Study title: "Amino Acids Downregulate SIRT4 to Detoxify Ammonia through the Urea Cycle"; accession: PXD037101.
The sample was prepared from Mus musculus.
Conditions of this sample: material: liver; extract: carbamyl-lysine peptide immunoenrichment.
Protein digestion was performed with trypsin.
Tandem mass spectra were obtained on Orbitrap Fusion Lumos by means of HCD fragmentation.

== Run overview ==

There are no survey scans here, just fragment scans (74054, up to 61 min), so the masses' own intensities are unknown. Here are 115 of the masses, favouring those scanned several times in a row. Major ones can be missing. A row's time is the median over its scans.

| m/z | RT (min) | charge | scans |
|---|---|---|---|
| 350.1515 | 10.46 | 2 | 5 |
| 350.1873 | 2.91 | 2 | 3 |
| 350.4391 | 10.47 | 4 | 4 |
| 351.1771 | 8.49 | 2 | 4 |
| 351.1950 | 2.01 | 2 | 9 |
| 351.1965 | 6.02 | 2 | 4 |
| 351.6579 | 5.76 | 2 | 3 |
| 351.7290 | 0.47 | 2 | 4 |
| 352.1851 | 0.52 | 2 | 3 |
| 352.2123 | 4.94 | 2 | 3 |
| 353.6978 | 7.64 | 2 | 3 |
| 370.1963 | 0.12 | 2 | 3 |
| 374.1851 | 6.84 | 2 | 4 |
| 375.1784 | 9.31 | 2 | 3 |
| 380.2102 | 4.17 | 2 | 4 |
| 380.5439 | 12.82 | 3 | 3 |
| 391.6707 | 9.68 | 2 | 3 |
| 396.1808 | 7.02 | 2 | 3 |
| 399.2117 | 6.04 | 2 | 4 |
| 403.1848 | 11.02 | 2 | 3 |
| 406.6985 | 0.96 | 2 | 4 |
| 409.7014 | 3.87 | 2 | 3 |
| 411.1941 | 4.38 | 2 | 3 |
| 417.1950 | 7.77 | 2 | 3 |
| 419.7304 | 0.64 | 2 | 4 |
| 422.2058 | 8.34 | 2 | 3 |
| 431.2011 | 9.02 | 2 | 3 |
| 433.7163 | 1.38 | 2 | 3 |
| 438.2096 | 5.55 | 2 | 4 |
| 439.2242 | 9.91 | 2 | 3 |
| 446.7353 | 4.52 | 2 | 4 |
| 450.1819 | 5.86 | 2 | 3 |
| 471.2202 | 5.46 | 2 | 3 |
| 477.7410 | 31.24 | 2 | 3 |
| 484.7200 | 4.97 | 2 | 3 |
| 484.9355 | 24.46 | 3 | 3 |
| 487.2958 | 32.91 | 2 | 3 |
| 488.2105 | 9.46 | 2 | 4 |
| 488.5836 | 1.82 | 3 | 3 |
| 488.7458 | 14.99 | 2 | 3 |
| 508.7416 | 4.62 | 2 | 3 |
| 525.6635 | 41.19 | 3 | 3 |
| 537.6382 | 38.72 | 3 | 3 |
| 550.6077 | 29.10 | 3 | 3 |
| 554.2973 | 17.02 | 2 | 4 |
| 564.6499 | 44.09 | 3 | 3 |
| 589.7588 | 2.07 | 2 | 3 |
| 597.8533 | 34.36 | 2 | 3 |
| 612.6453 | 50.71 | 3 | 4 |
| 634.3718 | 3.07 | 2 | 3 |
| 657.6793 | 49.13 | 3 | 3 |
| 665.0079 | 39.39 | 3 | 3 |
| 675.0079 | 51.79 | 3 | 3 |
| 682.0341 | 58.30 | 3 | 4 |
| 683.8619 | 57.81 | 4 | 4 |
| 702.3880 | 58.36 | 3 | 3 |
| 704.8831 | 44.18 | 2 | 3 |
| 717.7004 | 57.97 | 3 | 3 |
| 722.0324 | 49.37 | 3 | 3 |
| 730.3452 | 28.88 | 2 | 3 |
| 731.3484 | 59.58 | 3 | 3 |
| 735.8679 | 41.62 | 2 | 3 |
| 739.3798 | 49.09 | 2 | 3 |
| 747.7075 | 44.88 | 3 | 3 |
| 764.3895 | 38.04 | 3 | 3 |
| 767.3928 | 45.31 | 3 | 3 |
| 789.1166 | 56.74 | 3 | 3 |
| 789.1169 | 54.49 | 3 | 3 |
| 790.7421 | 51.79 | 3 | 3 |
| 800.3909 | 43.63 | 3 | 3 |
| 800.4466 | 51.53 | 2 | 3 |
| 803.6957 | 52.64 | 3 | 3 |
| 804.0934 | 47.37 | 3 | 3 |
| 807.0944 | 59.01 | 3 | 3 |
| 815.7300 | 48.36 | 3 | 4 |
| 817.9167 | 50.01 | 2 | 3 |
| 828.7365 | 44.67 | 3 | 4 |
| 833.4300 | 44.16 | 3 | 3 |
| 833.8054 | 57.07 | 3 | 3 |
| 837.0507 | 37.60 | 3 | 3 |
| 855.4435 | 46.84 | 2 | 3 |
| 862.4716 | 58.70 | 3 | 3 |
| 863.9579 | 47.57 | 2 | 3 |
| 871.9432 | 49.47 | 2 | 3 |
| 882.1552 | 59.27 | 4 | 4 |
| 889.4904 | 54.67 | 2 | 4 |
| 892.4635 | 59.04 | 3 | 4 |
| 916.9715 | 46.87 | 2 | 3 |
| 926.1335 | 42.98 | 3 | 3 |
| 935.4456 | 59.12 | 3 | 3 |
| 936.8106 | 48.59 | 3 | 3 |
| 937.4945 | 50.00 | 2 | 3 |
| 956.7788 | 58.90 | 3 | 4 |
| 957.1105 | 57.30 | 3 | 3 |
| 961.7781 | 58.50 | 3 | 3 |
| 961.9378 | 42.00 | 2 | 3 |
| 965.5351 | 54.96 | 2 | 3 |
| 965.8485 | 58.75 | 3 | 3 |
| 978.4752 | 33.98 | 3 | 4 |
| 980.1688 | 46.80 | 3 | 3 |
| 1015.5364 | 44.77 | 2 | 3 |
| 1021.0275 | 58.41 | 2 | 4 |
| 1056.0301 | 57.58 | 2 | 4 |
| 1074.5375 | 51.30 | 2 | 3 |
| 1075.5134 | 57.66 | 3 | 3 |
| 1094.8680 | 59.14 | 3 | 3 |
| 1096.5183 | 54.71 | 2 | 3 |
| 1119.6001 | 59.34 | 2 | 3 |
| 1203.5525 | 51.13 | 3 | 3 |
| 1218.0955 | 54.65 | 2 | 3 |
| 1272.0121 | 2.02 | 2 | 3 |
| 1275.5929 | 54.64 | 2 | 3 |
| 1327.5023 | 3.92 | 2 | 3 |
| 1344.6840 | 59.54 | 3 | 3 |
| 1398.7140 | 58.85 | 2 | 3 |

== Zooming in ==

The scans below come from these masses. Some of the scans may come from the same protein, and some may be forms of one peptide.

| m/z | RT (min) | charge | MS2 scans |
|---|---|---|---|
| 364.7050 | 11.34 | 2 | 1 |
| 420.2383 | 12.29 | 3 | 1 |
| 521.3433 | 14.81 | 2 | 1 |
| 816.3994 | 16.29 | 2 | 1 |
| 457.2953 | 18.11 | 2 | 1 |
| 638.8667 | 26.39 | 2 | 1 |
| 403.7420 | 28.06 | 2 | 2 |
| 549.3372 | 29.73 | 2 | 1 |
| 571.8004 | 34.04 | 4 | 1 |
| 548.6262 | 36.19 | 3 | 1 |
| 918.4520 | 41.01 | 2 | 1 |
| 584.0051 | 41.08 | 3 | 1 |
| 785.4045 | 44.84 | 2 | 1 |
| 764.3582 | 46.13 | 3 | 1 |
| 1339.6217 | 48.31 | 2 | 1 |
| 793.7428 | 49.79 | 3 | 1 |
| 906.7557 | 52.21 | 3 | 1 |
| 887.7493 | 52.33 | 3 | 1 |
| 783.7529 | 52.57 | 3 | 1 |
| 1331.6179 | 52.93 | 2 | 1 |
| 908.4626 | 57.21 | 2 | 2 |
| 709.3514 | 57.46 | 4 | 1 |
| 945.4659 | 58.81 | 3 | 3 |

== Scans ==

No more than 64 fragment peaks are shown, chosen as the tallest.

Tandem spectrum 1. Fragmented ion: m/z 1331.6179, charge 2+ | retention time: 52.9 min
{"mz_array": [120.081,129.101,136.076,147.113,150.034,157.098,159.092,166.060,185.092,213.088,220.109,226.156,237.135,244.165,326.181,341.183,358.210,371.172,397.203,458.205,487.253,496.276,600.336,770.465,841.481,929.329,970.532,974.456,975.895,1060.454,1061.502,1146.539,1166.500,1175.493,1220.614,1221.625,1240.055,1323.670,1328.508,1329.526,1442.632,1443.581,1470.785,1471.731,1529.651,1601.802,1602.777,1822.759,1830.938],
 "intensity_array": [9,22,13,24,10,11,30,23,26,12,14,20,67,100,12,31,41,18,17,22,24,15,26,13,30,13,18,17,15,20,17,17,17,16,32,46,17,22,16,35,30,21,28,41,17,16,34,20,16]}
Likeliest peptide: SPWSMDEN[+0.9840]LMHISYEAGILENPK
Confidence: 0.65
Other candidates: none
From: Argininosuccinate synthase (Ass1, P16460), if the peptide is right
Fragment assignments: y1-H2O (129.101) | immonium Y (136.076) | y1 (147.113) | a2 (157.098) | immonium W (159.092) | b2 (185.092) | y2-H2O (226.156) | y2 (244.165) | y3-NH3 (341.183) | y3 (358.210) | b3 (371.172) | b4 (458.205) | y4 (487.253) | y5 (600.336) | y8 (841.481) | y9 (970.532) | y20++ (1146.539) | y11 (1220.614) | y11 isotope (1221.625) | b11 (1329.526) | b12 (1442.632) | y13 (1470.785) | b13 (1529.651) | y14 (1601.802)

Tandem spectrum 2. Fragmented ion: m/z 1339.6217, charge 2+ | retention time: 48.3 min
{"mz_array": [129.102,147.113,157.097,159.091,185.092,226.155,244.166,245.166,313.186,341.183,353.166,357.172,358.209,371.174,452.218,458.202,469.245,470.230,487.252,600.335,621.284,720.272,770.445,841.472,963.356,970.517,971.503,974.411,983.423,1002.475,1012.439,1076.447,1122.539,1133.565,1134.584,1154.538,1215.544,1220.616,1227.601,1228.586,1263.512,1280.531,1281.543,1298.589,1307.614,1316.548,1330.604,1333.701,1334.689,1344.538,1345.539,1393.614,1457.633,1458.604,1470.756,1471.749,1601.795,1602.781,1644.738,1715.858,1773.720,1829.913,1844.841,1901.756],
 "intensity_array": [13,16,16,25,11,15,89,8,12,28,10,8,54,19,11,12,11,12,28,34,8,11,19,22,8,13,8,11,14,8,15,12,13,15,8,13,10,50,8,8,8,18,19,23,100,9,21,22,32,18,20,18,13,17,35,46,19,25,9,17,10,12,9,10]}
Likeliest peptide: SPWSM[+15.9949]DENLMHISYEAGILENPK isolated at M+1
Confidence: 0.99
Other candidates: none
From: Argininosuccinate synthase (Ass1, P16460)
Fragment assignments: y1-H2O (129.102) | y1 (147.113) | a2 (157.097) | immonium W (159.091) | b2 (185.092) | y2-H2O (226.155) | y2 (244.166) | y2 isotope (245.166) | y3-NH3 (341.183) | b3-H2O (353.166) | y3 (358.209) | b3 (371.174) | b4 (458.202) | y4-H2O (469.245) | y4-NH3 (470.230) | y4 (487.252) | y5 (600.335) | b6 (720.272) | y7 (770.445) | y8 (841.472) | b8 (963.356) | y9 (970.517) | b17-NH3++ (974.411) | b9-CH4SO (1012.439) | b9 (1076.447) | y10 (1133.565) | y11 (1220.616) | b11-CH4SO (1280.531) | b11-CH4SO isotope (1281.543) | a11 (1316.548) | prec-NH3++ (1330.604) | y12 (1333.701) | b11 (1344.538) | b11 isotope (1345.539) | b12-CH4SO (1393.614) | b12 (1457.633) | y13 (1470.756) | y13 isotope (1471.749) | y14 (1601.795)

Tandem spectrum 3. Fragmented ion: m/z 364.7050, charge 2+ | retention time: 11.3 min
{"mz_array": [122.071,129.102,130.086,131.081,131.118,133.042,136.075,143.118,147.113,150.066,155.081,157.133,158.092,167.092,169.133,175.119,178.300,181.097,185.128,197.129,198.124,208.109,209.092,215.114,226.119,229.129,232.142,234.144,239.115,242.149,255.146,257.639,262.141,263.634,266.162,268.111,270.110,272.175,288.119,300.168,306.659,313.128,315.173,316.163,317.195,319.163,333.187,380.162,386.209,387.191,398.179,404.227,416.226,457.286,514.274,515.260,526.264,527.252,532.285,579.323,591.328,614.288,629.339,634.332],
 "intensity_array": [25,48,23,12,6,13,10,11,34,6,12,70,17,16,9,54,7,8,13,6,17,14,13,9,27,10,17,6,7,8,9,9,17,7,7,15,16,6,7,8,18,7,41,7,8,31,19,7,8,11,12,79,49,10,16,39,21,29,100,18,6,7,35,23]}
Likeliest peptide: VPQATGR
Confidence: 0.98
Other candidates: none
From: PDZ domain-containing protein MAGIX (Magix, Q4KL35)
Fragment assignments: y1-NH3 (158.092) | a2 (169.133) | y1 (175.119) | b2 (197.129) | y2-NH3 (215.114) | y2 (232.142) | y5-H2O++ (257.639) | y6-NH3++ (306.659) | y6++ (315.173) | y3-NH3 (316.163) | y3 (333.187) | y4 (404.227) | y5-H2O (514.274) | y5-NH3 (515.260) | y5 (532.285) | y6 (629.339)

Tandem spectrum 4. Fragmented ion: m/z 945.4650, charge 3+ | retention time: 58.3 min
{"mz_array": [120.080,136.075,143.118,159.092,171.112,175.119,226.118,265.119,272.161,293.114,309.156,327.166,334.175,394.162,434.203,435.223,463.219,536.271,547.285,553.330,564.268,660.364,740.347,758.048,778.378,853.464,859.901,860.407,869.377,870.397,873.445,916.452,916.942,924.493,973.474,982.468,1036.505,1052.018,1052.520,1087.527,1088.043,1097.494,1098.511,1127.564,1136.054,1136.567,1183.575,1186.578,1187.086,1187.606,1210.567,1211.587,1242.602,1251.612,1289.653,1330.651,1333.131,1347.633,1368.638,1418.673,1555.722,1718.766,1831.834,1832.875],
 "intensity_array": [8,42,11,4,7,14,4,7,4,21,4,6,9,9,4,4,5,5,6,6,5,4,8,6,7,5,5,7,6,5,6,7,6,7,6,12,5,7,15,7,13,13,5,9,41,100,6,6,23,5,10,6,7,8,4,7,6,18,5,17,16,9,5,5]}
Likeliest peptide: GIYETPAGTILYHAHLDIEAFTMDR
Confidence: 0.99
Other candidates: none
From: Argininosuccinate synthase (Ass1, P16460)
Fragment assignments: immonium F (120.080) | immonium Y (136.075) | a2 (143.118) | b2 (171.112) | y1 (175.119) | int. PAG (226.118) | int. YE-CO (265.119) | int. GTI (272.161) | int. YE (293.114) | int. TPAG (327.166) | b3 (334.175) | int. YET (394.162) | a4 (435.223) | b4 (463.219) | a5 (536.271) | int. PAGTIL (553.330) | b5 (564.268) | y6 (740.347) | y13++ (778.378) | y14++ (859.901) | y14++ isotope (860.407) | y7 (869.377) | y15++ (916.452) | y8 (982.468) | y18++ (1052.018) | y18++ isotope (1052.520) | y19++ (1087.527) | y9 (1097.494) | y20-NH3++ (1127.564) | y20++ (1136.054) | y21++ (1186.578) | y10 (1210.567) | y22-NH3++ (1242.602) | b24++ (1330.651) | y11 (1347.633) | y12 (1418.673) | y13 (1555.722) | y14 (1718.766)

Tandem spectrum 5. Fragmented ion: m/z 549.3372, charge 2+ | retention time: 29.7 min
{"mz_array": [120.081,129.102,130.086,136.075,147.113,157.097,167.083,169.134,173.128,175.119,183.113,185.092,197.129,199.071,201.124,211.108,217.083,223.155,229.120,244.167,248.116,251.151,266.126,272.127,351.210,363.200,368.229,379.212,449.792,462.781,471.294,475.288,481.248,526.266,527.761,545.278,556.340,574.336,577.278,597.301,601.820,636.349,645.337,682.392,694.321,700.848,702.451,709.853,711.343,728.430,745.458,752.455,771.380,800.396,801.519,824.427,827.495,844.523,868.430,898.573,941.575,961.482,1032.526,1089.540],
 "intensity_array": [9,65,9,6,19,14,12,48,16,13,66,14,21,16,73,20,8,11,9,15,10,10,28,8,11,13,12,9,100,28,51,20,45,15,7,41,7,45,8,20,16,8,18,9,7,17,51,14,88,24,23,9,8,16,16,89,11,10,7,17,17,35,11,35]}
Likeliest peptide: GVPVK[+43.0058]VTNIK
Confidence: 0.90
Other candidates: none
From: Argininosuccinate synthase (Ass1, P16460)
Fragment assignments: a2 (129.102) | y1-NH3 (130.086) | y1 (147.113) | b2 (157.097) | y8-NH3++ (462.781) | y8++ (471.294) | y4 (475.288) | y6-NH3 (728.430) | y6 (745.458) | y7-NH3 (827.495) | y7 (844.523) | y8 (941.575)

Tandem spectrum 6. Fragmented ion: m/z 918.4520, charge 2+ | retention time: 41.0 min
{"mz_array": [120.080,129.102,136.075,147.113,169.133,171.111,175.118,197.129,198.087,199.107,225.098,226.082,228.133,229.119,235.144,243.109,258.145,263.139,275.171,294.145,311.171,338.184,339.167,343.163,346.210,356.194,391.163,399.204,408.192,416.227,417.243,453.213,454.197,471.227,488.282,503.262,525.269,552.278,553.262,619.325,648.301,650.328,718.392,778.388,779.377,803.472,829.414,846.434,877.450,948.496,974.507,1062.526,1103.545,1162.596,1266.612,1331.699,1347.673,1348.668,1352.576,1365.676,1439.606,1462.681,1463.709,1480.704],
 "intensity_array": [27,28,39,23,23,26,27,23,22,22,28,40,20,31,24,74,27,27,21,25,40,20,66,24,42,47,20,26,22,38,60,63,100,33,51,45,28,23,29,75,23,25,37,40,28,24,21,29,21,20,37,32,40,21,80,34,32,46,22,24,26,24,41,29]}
Likeliest peptide: QNLDVYEQQVMAAAQK
Confidence: 0.99
Other candidates: none
From: Biotinidase (Btd, Q8CIF4)
Fragment assignments: y1-H2O (129.102) | immonium Y (136.075) | y1 (147.113) | b2-H2O (225.098) | b2-NH3 (226.082) | int. NL (228.133) | int. LD (229.119) | int. VY-CO (235.144) | b2 (243.109) | y2-NH3 (258.145) | int. VY (263.139) | y2 (275.171) | b3-H2O (338.184) | b3-NH3 (339.167) | int. NLD (343.163) | y3 (346.210) | b3 (356.194) | y4 (417.243) | b4-H2O (453.213) | b4-NH3 (454.197) | b4 (471.227) | y5 (488.282) | y10++ (552.278) | b5-NH3 (553.262) | y6 (619.325) | y7 (718.392) | y8-NH3 (829.414) | y8 (846.434) | y9 (974.507) | y10 (1103.545) | y11 (1266.612) | y12-H2O (1347.673) | y12-NH3 (1348.668) | y12 (1365.676) | y13-H2O (1462.681) | y13-NH3 (1463.709) | y13 (1480.704)

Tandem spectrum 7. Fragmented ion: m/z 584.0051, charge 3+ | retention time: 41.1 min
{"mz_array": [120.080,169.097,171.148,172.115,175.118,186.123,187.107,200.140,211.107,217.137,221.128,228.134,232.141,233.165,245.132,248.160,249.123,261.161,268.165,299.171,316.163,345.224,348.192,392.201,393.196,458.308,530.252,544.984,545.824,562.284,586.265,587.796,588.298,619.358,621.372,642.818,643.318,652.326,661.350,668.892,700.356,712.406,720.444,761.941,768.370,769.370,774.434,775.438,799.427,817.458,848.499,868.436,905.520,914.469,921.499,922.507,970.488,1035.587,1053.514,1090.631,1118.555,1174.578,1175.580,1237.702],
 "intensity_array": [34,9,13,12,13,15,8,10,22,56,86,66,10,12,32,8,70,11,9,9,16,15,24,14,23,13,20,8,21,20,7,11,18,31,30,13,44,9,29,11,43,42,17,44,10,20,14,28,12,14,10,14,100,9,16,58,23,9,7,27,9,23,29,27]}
Likeliest peptide: VQVSVFK[+57.0215]GQVYILGR
Confidence: 0.90
Other candidates: none
From: Argininosuccinate synthase (Ass1, P16460)
Fragment assignments: immonium F (120.080) | y1 (175.118) | a2 (200.140) | b2-NH3 (211.107) | b2 (228.134) | y2 (232.141) | y3 (345.224) | y4 (458.308) | y9++ (545.824) | y10++ (619.358) | y5 (621.372) | y11++ (668.892) | y12++ (712.406) | y6 (720.444) | y13++ (761.941) | y14-NH3++ (817.458) | y7 (848.499) | y8 (905.520) | y9 (1090.631) | y10 (1237.702)

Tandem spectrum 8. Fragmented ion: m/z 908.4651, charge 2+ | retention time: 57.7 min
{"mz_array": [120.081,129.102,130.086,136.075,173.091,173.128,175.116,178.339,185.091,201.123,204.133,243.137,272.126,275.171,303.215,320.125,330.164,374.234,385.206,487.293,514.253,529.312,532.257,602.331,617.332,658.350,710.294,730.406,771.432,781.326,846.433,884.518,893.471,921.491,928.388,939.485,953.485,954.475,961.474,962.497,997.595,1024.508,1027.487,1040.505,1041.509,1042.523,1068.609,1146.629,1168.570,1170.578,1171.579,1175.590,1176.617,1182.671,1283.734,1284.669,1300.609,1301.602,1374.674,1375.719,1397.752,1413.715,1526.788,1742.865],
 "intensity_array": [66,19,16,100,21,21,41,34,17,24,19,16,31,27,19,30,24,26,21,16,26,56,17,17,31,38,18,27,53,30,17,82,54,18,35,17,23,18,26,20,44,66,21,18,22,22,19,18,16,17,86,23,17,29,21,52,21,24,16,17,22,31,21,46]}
Likeliest peptide: TTSLELFMYLNEVAGK
Confidence: 0.99
Other candidates: none
From: Argininosuccinate synthase (Ass1, P16460)
Fragment assignments: immonium F (120.081) | y1-H2O (129.102) | y1-NH3 (130.086) | immonium Y (136.075) | b2-H2O (185.091) | y2 (204.133) | b3-H2O (272.126) | y3 (275.171) | int. SLE (330.164) | y4 (374.234) | b4-H2O (385.206) | b5-H2O (514.253) | b5 (532.257) | y6 (617.332) | y7 (730.406) | y8 (893.471) | y9 (1024.508) | y10 (1171.579) | y11 (1284.669) | y12 (1413.715) | y13 (1526.788)
Probable co-eluting peptide: SSYATC[+57.0215]VLVSEENTNAIIIEPEKR, charge 3, m/z 908.46; its peaks: y2 (303.215) | y4 (529.312) | y5 (658.350) | y6 (771.432) | y7 (884.518) | y8 (997.595) | y11 (1283.734)

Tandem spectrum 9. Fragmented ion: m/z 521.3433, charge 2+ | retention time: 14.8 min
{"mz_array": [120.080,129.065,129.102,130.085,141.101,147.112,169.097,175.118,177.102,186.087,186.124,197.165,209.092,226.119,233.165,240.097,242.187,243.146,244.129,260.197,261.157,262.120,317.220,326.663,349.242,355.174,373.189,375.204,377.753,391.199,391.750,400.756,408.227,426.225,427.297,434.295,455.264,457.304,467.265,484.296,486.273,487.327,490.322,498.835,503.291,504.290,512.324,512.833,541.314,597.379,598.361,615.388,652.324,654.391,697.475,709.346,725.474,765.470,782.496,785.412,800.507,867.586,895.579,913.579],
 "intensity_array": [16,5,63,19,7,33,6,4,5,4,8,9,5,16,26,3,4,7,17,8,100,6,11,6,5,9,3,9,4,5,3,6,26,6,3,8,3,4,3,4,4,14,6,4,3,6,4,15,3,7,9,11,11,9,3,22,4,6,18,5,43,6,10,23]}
Likeliest peptide: KIK[+57.0215]QGLGLK
Confidence: 0.90
Other candidates: none
From: Argininosuccinate synthase (Ass1, P16460)
Fragment assignments: y1-H2O (129.102) | y1-NH3 (130.085) | y1 (147.112) | b2 (242.187) | y2 (260.197) | y3 (317.220) | b7++ (391.750) | y7++ (400.756) | b3 (427.297) | y8++ (457.304) | y5 (487.327) | prec-NH3++ (512.833) | y6-NH3 (598.361) | y6 (615.388) | a6 (697.475) | b6 (725.474) | b7-NH3 (765.470) | b7 (782.496) | y7 (800.507) | a8 (867.586) | b8 (895.579) | y8 (913.579)

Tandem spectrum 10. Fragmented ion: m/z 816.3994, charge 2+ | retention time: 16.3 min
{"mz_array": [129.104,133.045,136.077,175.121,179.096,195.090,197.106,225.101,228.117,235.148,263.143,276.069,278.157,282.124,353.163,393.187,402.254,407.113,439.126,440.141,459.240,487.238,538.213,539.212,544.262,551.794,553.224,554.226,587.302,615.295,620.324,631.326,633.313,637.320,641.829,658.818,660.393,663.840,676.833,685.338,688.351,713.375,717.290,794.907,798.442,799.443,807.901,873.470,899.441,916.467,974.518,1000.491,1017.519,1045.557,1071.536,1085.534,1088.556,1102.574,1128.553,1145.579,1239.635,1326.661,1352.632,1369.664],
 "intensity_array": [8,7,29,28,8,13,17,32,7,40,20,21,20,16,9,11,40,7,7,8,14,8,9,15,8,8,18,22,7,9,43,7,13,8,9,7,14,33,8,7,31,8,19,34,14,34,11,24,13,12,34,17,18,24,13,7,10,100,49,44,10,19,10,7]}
Likeliest peptide: YVSHGATGK[+43.0058]GNDQVR
Confidence: 0.85
Other candidates: none
From: Argininosuccinate synthase (Ass1, P16460)
Fragment assignments: immonium Y (136.077) | y1 (175.121) | a2 (235.148) | b2 (263.143) | int. SHG (282.124) | int. SHGA (353.163) | y3 (402.254) | a4 (459.240) | b4 (487.238) | b5 (544.262) | a6 (587.302) | b6 (615.295) | y5 (631.326) | y12-NH3++ (633.313) | y12++ (641.829) | y13-NH3++ (676.833) | y13++ (685.338) | y6 (688.351) | prec-NH3++ (807.901) | y8-NH3 (899.441) | y8 (916.467) | y9-NH3 (1000.491) | y9 (1017.519) | y10-NH3 (1071.536) | y10 (1088.556) | y11-NH3 (1128.553) | y11 (1145.579) | y13-NH3 (1352.632) | y13 (1369.664)

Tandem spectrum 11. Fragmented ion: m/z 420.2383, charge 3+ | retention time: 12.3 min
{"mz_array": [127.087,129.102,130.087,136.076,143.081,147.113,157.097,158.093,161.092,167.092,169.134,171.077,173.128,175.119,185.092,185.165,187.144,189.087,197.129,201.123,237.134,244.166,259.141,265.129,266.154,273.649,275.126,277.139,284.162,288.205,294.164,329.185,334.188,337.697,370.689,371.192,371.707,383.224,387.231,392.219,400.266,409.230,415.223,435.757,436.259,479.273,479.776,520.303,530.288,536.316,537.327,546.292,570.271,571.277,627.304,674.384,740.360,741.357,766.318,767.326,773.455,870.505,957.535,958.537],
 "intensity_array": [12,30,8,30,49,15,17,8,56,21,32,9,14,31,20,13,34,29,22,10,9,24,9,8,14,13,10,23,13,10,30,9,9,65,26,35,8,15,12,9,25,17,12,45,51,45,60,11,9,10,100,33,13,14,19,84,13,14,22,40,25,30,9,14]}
Likeliest peptide: STISPVHHRPK
Confidence: 0.99
Other candidates: none
From: PDZ domain-containing protein MAGIX (Magix, Q4KL35)
Fragment assignments: y1-H2O (129.102) | y1-NH3 (130.087) | y1 (147.113) | int. SP-CO (157.097) | a2 (161.092) | int. PV-CO (169.134) | b2-H2O (171.077) | int. IS-CO (173.128) | int. SP (185.092) | b2 (189.087) | int. PV (197.129) | int. IS (201.123) | int. VH (237.134) | y2 (244.166) | int. HH (275.126) | b3-H2O (284.162) | y5-NH3++ (329.185) | int. PVH (334.188) | y5++ (337.697) | b4-H2O (371.192) | y6++ (387.231) | y3 (400.266) | y7++ (435.757) | y7++ isotope (436.259) | y8++ (479.273) | y4-NH3 (520.303) | y4 (537.327) | y5 (674.384) | y6 (773.455) | y7 (870.505) | y8 (957.535)

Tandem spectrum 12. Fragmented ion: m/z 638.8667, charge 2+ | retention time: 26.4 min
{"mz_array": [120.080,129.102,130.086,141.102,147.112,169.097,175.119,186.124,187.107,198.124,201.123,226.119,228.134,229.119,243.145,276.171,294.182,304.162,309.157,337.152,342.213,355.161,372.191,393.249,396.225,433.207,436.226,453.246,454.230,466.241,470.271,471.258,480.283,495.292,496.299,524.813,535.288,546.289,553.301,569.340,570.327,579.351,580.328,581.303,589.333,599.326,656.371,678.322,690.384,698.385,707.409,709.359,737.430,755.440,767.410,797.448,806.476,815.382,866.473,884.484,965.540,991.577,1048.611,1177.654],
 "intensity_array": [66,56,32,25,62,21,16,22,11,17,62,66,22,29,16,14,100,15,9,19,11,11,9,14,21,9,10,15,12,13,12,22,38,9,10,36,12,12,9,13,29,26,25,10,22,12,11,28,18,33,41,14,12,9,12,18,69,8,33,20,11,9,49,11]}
Likeliest peptide: VEGK[+57.0215]VQVSVFK
Confidence: 0.90
Other candidates: none
From: Argininosuccinate synthase (Ass1, P16460)
Fragment assignments: immonium F (120.080) | y1-H2O (129.102) | y1-NH3 (130.086) | y1 (147.112) | int. VS-H2O (169.097) | int. VS (187.107) | a2 (201.123) | int. VQ (228.134) | b2 (229.119) | int. GK[+57.0215] (243.145) | y2-H2O (276.171) | y2 (294.182) | int. GK[+57.0215]V (342.213) | int. EGK[+57.0215] (372.191) | y3 (393.249) | b4-H2O (453.246) | b4-NH3 (454.230) | int. GK[+57.0215]VQ (470.271) | b4 (471.258) | y4 (480.283) | y8++ (496.299) | y9++ (524.813) | b5-NH3 (553.301) | b5 (570.327) | y5 (579.351) | y10-H2O++ (580.328) | y10++ (589.333) | y6-NH3 (690.384) | b6 (698.385) | y6 (707.409) | b7 (797.448) | y7 (806.476) | b8-H2O (866.473) | b8 (884.484) | b9-H2O (965.540) | y8 (991.577) | y9 (1048.611) | y10 (1177.654)

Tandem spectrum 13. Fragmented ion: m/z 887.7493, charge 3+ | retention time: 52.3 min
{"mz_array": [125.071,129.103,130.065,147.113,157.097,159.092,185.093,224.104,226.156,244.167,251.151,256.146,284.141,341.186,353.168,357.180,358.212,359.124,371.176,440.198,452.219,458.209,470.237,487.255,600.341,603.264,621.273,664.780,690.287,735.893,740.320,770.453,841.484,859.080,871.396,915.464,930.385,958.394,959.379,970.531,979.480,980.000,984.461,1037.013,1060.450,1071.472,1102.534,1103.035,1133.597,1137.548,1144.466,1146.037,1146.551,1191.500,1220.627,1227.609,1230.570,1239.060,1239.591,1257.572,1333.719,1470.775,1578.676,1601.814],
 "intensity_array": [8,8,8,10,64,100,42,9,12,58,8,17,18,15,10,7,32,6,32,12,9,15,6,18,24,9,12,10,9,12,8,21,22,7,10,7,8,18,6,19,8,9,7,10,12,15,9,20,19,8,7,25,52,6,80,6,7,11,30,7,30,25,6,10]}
Likeliest peptide: SPWSMDENLMHISYEAGILENPK
Confidence: 0.99
Other candidates: none
From: Argininosuccinate synthase (Ass1, P16460)
Fragment assignments: y1-H2O (129.103) | y1 (147.113) | a2 (157.097) | immonium W (159.092) | b2 (185.093) | y2-H2O (226.156) | y2 (244.167) | int. HI (251.151) | int. PW-CO (256.146) | int. PW (284.141) | y3-NH3 (341.186) | b3-H2O (353.168) | int. ENL (357.180) | y3 (358.212) | int. DEN (359.124) | b3 (371.176) | b4-H2O (440.198) | b4 (458.209) | y4-NH3 (470.237) | y4 (487.255) | y5 (600.341) | b11++ (664.780) | y13++ (735.893) | y7 (770.453) | y8 (841.484) | y9 (970.531) | y18++ (1037.013) | b9 (1060.450) | y19++ (1102.534) | y19++ isotope (1103.035) | y10 (1133.597) | y20-NH3++ (1137.548) | y20++ (1146.037) | b10 (1191.500) | y11 (1220.627) | y21-NH3++ (1230.570) | y12 (1333.719) | y13 (1470.775) | y14 (1601.814)

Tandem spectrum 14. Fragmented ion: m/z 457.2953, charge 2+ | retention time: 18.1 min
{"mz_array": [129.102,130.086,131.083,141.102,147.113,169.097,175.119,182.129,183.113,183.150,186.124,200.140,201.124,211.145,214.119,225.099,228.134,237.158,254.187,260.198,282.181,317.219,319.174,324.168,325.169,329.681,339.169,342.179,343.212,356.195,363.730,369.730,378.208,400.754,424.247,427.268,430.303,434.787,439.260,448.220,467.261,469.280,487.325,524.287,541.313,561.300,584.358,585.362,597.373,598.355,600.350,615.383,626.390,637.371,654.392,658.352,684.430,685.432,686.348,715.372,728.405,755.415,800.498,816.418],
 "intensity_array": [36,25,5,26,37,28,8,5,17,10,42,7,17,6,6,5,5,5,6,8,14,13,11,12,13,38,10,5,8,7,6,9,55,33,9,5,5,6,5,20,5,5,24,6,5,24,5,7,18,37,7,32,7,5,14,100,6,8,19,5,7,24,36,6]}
Against scan 9, the neutral mass is about 128.10 Da lighter. Recurring here: that scan's y1, y2, y3, y5, y6, y7 and y7++. Shifted by that mass: that scan's b6 to 597.373 (b5 here), b7 to 654.392 (b6 here).
Likeliest peptide: IK[+57.0215]QGLGLK
Confidence: 0.90
Other candidates: none
From: Argininosuccinate synthase (Ass1, P16460)
Fragment assignments: y1-H2O (129.102) | y1-NH3 (130.086) | y1 (147.113) | int. GLG (228.134) | y2 (260.198) | b2-NH3 (282.181) | y3 (317.219) | int. QGLG (356.195) | y7++ (400.754) | b3 (427.268) | y4 (430.303) | b4-NH3 (467.261) | y5 (487.325) | b5 (597.373) | y6-NH3 (598.355) | y6 (615.383) | b6-NH3 (637.371) | b6 (654.392) | y7 (800.498)

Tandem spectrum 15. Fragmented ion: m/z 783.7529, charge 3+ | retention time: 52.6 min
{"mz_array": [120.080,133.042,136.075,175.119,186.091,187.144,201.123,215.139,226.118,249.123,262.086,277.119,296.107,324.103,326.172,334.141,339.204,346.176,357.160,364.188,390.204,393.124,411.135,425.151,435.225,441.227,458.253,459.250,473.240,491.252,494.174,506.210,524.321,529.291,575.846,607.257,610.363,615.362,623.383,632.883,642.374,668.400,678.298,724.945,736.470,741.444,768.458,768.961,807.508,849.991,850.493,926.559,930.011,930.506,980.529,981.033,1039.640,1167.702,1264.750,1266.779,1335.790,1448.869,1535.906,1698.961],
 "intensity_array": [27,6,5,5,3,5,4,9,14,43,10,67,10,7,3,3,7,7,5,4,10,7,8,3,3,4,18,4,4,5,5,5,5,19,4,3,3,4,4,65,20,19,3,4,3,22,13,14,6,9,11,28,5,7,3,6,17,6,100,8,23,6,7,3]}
Likeliest peptide: FELTC[+57.0215]YSLAPQIK[+57.0215]VIAPWR
Confidence: 0.90
Other candidates: none
From: Argininosuccinate synthase (Ass1, P16460)
Fragment assignments: immonium F (120.080) | immonium C(cam) (133.042) | immonium Y (136.075) | y1 (175.119) | int. LT-CO (187.144) | int. SL (201.123) | int. LT (215.139) | int. PQ (226.118) | a2 (249.123) | int. TC[+57.0215] (262.086) | b2 (277.119) | int. C[+57.0215]Y-CO (296.107) | int. C[+57.0215]Y (324.103) | int. PQI (339.204) | int. YSL-H2O (346.176) | int. YSL (364.188) | b3 (390.204) | int. C[+57.0215]YS-H2O (393.124) | int. C[+57.0215]YS (411.135) | int. TC[+57.0215]Y (425.151) | int. YSLA (435.225) | y3-NH3 (441.227) | y3 (458.253) | b4-H2O (473.240) | b4 (491.252) | int. PQIK[+57.0215] (524.321) | y4 (529.291) | y9-NH3++ (575.846) | y10++ (632.883) | y5 (642.374) | y11++ (668.400) | y12++ (724.945) | int. PQIK[+57.0215]VI (736.470) | y6 (741.444) | y13++ (768.458) | y13++ isotope (768.961) | y14++ (849.991) | y14++ isotope (850.493) | y7 (926.559) | y15++ (930.011) | y15++ isotope (930.506) | y16++ (980.529) | y16++ isotope (981.033) | y8 (1039.640) | y9 (1167.702) | y10 (1264.750) | y11 (1335.790) | y12 (1448.869) | y13 (1535.906) | y14 (1698.961)

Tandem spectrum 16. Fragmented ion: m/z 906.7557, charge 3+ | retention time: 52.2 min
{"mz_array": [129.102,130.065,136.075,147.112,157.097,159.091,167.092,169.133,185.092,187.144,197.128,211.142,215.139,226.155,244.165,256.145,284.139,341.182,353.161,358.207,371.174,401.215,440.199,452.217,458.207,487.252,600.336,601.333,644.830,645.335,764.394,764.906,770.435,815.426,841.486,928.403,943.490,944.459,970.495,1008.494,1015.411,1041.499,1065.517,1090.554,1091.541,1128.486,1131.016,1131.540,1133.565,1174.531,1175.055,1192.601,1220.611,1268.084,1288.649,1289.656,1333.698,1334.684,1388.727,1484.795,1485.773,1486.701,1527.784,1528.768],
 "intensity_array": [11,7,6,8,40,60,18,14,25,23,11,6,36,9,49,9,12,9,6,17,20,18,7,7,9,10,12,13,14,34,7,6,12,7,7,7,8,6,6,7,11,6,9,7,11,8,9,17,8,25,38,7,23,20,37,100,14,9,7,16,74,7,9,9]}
Compared with scan 13, this peptide measures about 57.02 Da heavier. Shared peaks include that scan's y2, y3, y4, y5, y7, y8, y11 and y12. Moved by the same mass, divided by the ion's charge: that scan's y13 to 1527.784, y13++ to 764.394, y18++ to 1065.517, y20++ to 1174.531.
Likeliest peptide: SPWSMDENLMH[+57.0215]ISYEAGILENPK
Confidence: 0.90
Other candidates: none
From: Argininosuccinate synthase (Ass1, P16460)
Fragment assignments: y1-H2O (129.102) | immonium Y (136.075) | y1 (147.112) | a2 (157.097) | immonium W (159.091) | b2 (185.092) | y2-H2O (226.155) | y2 (244.165) | y3-NH3 (341.182) | b3-H2O (353.161) | y3 (358.207) | b3 (371.174) | b4-H2O (440.199) | b4 (458.207) | y4 (487.252) | y5 (600.336) | y13++ (764.394) | y7 (770.435) | y8 (841.486) | y16++ (943.490) | y18++ (1065.517) | y19++ (1131.016) | y10 (1133.565) | y20++ (1174.531) | y11 (1220.611) | y12 (1333.698) | y13 (1527.784)

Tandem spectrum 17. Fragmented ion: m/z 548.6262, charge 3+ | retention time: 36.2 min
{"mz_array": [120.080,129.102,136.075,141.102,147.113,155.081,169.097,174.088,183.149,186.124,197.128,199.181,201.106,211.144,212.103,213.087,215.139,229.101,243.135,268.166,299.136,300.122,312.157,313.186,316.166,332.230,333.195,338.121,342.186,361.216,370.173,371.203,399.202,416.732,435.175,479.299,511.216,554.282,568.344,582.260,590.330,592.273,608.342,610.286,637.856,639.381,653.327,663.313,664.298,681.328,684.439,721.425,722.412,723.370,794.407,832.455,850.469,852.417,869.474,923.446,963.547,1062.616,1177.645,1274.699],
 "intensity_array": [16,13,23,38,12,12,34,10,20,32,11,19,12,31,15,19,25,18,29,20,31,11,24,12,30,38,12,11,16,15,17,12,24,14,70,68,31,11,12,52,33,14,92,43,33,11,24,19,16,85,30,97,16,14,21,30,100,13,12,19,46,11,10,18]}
Likeliest peptide: APNSPDVLEIEFK[+57.0215]K
Confidence: 0.90
Other candidates: none
From: Argininosuccinate synthase (Ass1, P16460)
Fragment assignments: immonium F (120.080) | y1-H2O (129.102) | a2 (141.102) | y1 (147.113) | b2 (169.097) | int. PN (212.103) | int. PD (213.087) | int. LE-CO (215.139) | int. LE (243.135) | int. PNS (299.136) | int. SPD (300.122) | int. PDV (312.157) | y2 (332.230) | int. FK[+57.0215] (333.195) | y5++ (361.216) | b4 (370.173) | y6-H2O++ (416.732) | y3 (479.299) | int. PNSPD (511.216) | int. PDVLE (554.282) | b6 (582.260) | y4-H2O (590.330) | y4 (608.342) | int. PNSPDV (610.286) | y10++ (637.856) | a7 (653.327) | b7-H2O (663.313) | b7-NH3 (664.298) | b7 (681.328) | y5 (721.425) | b8 (794.407) | y6-H2O (832.455) | y6 (850.469) | b9 (923.446) | y7 (963.547) | y8 (1062.616) | y9 (1177.645) | y10 (1274.699)

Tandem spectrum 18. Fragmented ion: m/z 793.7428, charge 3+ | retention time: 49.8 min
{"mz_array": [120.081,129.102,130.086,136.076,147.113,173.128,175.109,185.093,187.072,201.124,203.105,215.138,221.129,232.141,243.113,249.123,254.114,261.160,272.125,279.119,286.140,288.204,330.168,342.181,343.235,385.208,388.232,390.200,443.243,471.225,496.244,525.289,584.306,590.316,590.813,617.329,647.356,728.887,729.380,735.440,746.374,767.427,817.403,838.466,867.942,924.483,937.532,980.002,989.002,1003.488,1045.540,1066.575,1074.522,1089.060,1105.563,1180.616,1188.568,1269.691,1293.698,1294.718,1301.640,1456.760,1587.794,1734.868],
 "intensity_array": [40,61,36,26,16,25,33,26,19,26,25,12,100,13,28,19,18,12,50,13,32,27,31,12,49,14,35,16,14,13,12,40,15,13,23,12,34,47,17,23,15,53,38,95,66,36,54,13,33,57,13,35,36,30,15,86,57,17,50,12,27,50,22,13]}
Against scan 8, the neutral mass is about 563.29 Da heavier. Shifted by that mass: that scan's y2 to 767.427 (y7 here), y3 to 838.466 (y8 here), y4 to 937.532 (y9 here), y6 to 1180.616 (y11 here), y7 to 1293.698 (y12 here).
Likeliest peptide: TTSLELFMYLNEVAGK[+57.0215]HGVGR
Confidence: 0.75
Other candidates: none
From: Argininosuccinate synthase (Ass1, P16460), if the peptide is right
Fragment assignments: immonium F (120.081) | immonium Y (136.076) | int. SL-CO (173.128) | a2 (175.109) | b2-H2O (185.093) | int. SL (201.124) | b2 (203.105) | y2 (232.141) | int. LF (261.160) | b3-H2O (272.125) | int. SLE (330.168) | b4-H2O (385.208) | y4 (388.232) | int. ELF (390.200) | y5 (525.289) | y11++ (590.813) | y12++ (647.356) | y13++ (728.887) | y7 (767.427) | y8 (838.466) | y15++ (867.942) | y16++ (924.483) | y9 (937.532) | y17-H2O++ (980.002) | y17++ (989.002) | y18++ (1045.540) | y10 (1066.575) | y19++ (1089.060) | y11 (1180.616) | y12 (1293.698) | y13 (1456.760) | y14 (1587.794) | y15 (1734.868)

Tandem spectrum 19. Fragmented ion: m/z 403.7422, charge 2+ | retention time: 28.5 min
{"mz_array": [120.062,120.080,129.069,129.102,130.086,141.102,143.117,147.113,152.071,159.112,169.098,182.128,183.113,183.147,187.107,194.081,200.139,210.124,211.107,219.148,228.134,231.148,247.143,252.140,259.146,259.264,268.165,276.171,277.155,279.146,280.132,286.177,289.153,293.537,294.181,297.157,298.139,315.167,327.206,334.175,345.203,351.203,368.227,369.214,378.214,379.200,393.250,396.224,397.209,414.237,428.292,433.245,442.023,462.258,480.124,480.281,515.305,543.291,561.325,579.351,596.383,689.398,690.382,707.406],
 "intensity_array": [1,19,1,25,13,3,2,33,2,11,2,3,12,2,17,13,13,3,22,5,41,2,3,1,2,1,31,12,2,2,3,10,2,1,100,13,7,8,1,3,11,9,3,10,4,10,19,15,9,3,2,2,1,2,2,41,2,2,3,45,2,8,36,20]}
Compared with scan 12, the neutral mass is about 470.25 Da lighter. The peaks in common include that scan's y1, y2, y3, y4, y5 and y6. Shifted by that mass: that scan's b6 to 228.134 (b2 here), b7 to 327.206 (b3 here), b8 to 414.237 (b4 here).
Likeliest peptide: VQVSVFK
Confidence: 0.99
Other candidates: none
From: Argininosuccinate synthase (Ass1, P16460)
Fragment assignments: immonium F (120.080) | y1-H2O (129.102) | y1-NH3 (130.086) | y1 (147.113) | int. VS-CO (159.112) | int. VS-H2O (169.098) | int. VS (187.107) | a2 (200.139) | b2-H2O (210.124) | b2-NH3 (211.107) | int. VF-CO (219.148) | b2 (228.134) | int. VF (247.143) | int. VSV-H2O (268.165) | y2-H2O (276.171) | y2-NH3 (277.155) | int. VSV (286.177) | y2 (294.181) | int. QVS-H2O (297.157) | int. QVS (315.167) | b3 (327.206) | int. SVF (334.175) | y6-H2O++ (345.203) | y3 (393.250) | b4-H2O (396.224) | b4-NH3 (397.209) | b4 (414.237) | int. VSVF (433.245) | y4 (480.281) | y5 (579.351) | y6-H2O (689.398) | y6-NH3 (690.382) | y6 (707.406)

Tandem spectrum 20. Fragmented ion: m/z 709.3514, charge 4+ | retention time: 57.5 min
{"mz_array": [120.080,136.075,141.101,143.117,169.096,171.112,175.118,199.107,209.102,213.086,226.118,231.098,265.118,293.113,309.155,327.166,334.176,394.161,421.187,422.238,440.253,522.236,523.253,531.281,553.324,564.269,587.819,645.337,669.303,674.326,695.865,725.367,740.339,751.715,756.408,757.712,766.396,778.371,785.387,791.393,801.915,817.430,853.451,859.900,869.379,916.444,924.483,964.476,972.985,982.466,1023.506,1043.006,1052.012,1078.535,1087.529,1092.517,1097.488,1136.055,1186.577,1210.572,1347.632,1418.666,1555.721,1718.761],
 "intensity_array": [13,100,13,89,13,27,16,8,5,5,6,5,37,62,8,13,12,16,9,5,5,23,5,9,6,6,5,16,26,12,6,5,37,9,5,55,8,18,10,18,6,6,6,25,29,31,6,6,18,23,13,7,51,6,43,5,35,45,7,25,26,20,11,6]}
Same neutral mass as scan 4, at another charge. Recurring here: scan 4's y13++, y14, y14++, y15++, y18++, y19++, y20++ and y21++.
Likeliest peptide: GIYETPAGTILYHAHLDIEAFTMDR
Confidence: 0.99
Other candidates: none
From: Argininosuccinate synthase (Ass1, P16460)
Fragment assignments: immonium F (120.080) | immonium Y (136.075) | int. PA-CO (141.101) | a2 (143.117) | int. PA (169.096) | b2 (171.112) | y1 (175.118) | int. TP (199.107) | int. HA (209.102) | int. ET-H2O (213.086) | int. PAG (226.118) | int. ET (231.098) | int. YE-CO (265.118) | int. YE (293.113) | int. TPAG (327.166) | b3 (334.176) | int. YET (394.161) | y3 (421.187) | y4 (522.236) | b5 (564.269) | y5 (669.303) | y11++ (674.326) | y19+++ (725.367) | y6 (740.339) | y20+++ (757.712) | y13++ (778.371) | y21+++ (791.393) | y14++ (859.900) | y7 (869.379) | y15++ (916.444) | y16-NH3++ (964.476) | y16++ (972.985) | y8 (982.466) | y17++ (1023.506) | y18-H2O++ (1043.006) | y18++ (1052.012) | y19-H2O++ (1078.535) | y19++ (1087.529) | y9 (1097.488) | y20++ (1136.055) | y21++ (1186.577) | y10 (1210.572) | y11 (1347.632) | y12 (1418.666) | y13 (1555.721) | y14 (1718.761)

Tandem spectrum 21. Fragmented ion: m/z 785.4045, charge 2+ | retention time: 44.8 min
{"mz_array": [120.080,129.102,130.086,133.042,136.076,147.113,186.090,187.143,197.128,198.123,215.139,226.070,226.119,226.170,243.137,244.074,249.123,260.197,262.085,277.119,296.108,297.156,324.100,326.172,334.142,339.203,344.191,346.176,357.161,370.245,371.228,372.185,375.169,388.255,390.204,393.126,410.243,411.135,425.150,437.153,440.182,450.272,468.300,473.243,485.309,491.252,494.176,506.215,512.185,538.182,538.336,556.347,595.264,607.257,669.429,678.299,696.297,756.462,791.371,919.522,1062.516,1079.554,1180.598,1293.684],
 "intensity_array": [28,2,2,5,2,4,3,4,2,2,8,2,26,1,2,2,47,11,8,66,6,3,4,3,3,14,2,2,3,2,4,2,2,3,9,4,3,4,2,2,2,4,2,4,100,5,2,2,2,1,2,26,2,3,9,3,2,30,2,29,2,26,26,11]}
Relative to scan 15, this peptide measures about 779.44 Da lighter. Recurring here: that scan's b2, b3 and b4. Moved by the same mass: scan 15's y7 to 147.113 (y1 here), y8 to 260.197 (y2 here), y9 to 388.255 (y3 here), y10 to 485.309 (y4 here), y11 to 556.347 (y5 here).
Likeliest peptide: FELTC[+57.0215]YSLAPQIK
Confidence: 0.99
Other candidates: none
From: Argininosuccinate synthase (Ass1, P16460)
Fragment assignments: immonium F (120.080) | y1-H2O (129.102) | y1-NH3 (130.086) | immonium C(cam) (133.042) | immonium Y (136.076) | y1 (147.113) | int. LT-CO (187.143) | int. LT-H2O (197.128) | int. PQ-CO (198.123) | int. LT (215.139) | int. PQ (226.119) | int. TC[+57.0215]-H2O (244.074) | a2 (249.123) | y2 (260.197) | int. TC[+57.0215] (262.085) | b2 (277.119) | int. C[+57.0215]Y-CO (296.108) | int. APQ (297.156) | int. C[+57.0215]Y (324.100) | int. PQI (339.203) | int. LTC[+57.0215]-H2O (357.161) | y3-H2O (370.245) | y3-NH3 (371.228) | int. LTC[+57.0215] (375.169) | y3 (388.255) | b3 (390.204) | int. C[+57.0215]YS-H2O (393.126) | int. LAPQ (410.243) | int. C[+57.0215]YS (411.135) | int. TC[+57.0215]Y (425.150) | b4-H2O (473.243) | y4 (485.309) | b4 (491.252) | y5 (556.347) | y6 (669.429) | y7 (756.462) | y8 (919.522) | y9 (1079.554) | y10 (1180.598) | y11 (1293.684)

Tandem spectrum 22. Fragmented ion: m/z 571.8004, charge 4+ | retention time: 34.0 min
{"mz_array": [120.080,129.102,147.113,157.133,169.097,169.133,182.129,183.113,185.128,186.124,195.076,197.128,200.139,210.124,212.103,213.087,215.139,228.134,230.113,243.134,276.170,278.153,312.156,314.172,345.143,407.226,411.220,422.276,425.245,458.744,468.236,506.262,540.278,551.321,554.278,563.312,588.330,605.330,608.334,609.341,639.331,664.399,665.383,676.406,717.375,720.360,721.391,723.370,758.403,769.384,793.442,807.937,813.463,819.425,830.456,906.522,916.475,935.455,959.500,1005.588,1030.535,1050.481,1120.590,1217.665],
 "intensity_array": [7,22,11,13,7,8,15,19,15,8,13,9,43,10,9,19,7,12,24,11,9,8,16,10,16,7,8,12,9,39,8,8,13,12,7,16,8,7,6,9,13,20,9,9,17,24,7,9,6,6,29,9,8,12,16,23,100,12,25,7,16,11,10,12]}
Likeliest peptide: TQDPAK[+57.0215]APNSPDVLEIEFKK
Confidence: 0.70
Other candidates: none
From: Argininosuccinate synthase (Ass1, P16460), if the peptide is right
Fragment assignments: immonium F (120.080) | y1-H2O (129.102) | y1 (147.113) | b2-H2O (212.103) | b2-NH3 (213.087) | b2 (230.113) | int. PDV (312.156) | b3 (345.143) | y3 (422.276) | y4 (551.321) | int. PDVLE (554.278) | y10++ (609.341) | y5 (664.399) | y13++ (758.403) | b7 (769.384) | y6 (793.442) | y7 (906.522) | y8 (1005.588) | b10-NH3 (1050.481) | y10 (1217.665)

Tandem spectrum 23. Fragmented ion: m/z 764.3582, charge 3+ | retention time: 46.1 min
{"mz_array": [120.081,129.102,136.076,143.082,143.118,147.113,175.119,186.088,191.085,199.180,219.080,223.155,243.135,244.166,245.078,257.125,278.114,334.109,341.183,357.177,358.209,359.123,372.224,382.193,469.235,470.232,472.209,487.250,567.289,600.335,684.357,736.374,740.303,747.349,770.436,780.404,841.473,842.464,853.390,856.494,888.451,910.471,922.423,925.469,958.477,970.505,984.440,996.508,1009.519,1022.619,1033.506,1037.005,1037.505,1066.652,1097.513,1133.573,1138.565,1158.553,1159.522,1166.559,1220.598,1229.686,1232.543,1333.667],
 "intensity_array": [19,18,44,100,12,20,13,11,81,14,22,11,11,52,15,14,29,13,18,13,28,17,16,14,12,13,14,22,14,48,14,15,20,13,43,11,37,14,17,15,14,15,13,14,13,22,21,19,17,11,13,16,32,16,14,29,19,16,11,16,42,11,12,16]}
Relative to scan 13, the neutral mass is about 370.17 Da lighter. The peaks in common include that scan's y2, y3, y4, y5, y7, y8, y10 and y18++.
Likeliest peptide: SMDENLMHISYEAGILENPK
Confidence: 0.99
Other candidates: none
From: Argininosuccinate synthase (Ass1, P16460)
Fragment assignments: y1-H2O (129.102) | immonium Y (136.076) | y1 (147.113) | a2 (191.085) | b2 (219.080) | int. LE (243.135) | y2 (244.166) | int. DE (245.078) | b3 (334.109) | y3-NH3 (341.183) | int. ENL (357.177) | y3 (358.209) | int. LMH (382.193) | y4-H2O (469.235) | y4-NH3 (470.232) | y4 (487.250) | y10++ (567.289) | y5 (600.335) | y7 (770.436) | y8 (841.473) | y9 (970.505) | y18++ (1037.005) | y18++ isotope (1037.505) | y10 (1133.573) | y11 (1220.598)

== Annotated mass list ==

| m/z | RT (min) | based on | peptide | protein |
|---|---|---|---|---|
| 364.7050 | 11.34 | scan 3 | VPQATGR | Magix |
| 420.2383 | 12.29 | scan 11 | STISPVHHRPK | Magix |
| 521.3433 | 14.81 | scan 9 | KIK[+57.0215]QGLGLK | Ass1 |
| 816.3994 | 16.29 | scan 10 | YVSHGATGK[+43.0058]GNDQVR | Ass1 |
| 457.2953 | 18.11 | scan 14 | IK[+57.0215]QGLGLK | Ass1 |
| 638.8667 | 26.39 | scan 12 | VEGK[+57.0215]VQVSVFK | Ass1 |
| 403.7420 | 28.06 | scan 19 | VQVSVFK | Ass1 |
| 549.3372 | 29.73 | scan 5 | GVPVK[+43.0058]VTNIK | Ass1 |
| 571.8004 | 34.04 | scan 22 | TQDPAK[+57.0215]APNSPDVLEIEFKK (uncertain) | Ass1, if the peptide is right |
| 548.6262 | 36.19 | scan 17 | APNSPDVLEIEFK[+57.0215]K | Ass1 |
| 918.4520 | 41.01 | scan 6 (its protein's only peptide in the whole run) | QNLDVYEQQVMAAAQK | Btd (rests on one peptide) |
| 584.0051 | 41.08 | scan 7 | VQVSVFK[+57.0215]GQVYILGR | Ass1 |
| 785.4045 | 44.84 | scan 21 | FELTC[+57.0215]YSLAPQIK | Ass1 |
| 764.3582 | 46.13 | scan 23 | SMDENLMHISYEAGILENPK | Ass1 |
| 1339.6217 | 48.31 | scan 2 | SPWSM[+15.9949]DENLMHISYEAGILENPK isolated at M+1 | Ass1 |
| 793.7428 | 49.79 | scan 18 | TTSLELFMYLNEVAGK[+57.0215]HGVGR (uncertain) | Ass1, if the peptide is right |
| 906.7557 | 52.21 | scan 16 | SPWSMDENLMH[+57.0215]ISYEAGILENPK | Ass1 |
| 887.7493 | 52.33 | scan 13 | SPWSMDENLMHISYEAGILENPK | Ass1 |
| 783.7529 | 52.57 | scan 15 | FELTC[+57.0215]YSLAPQIK[+57.0215]VIAPWR | Ass1 |
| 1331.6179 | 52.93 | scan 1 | SPWSMDEN[+0.9840]LMHISYEAGILENPK (uncertain) | Ass1, if the peptide is right |
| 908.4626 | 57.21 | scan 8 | TTSLELFMYLNEVAGK | Ass1 |
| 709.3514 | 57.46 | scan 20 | GIYETPAGTILYHAHLDIEAFTMDR | Ass1 |
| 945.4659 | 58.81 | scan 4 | GIYETPAGTILYHAHLDIEAFTMDR | Ass1 |

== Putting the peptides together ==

- Scans 2, 4, 5, 7, 8, 9, 10, 12, 13, 14, 15, 16, 17, 19, 20, 21 and 23: 14 peptides of Argininosuccinate synthase (Ass1, P16460). These scans cover residues 113-146, 177-199, 216-239, 245-260, 280-304, 308-316 and 345-363 of its 412 residues. Scans 1, 18 and 22 may belong here too.
- Scans 3 and 11: 2 peptides of PDZ domain-containing protein MAGIX (Magix, Q4KL35). These scans cover residues 120-126 and 243-253 of its 324 residues.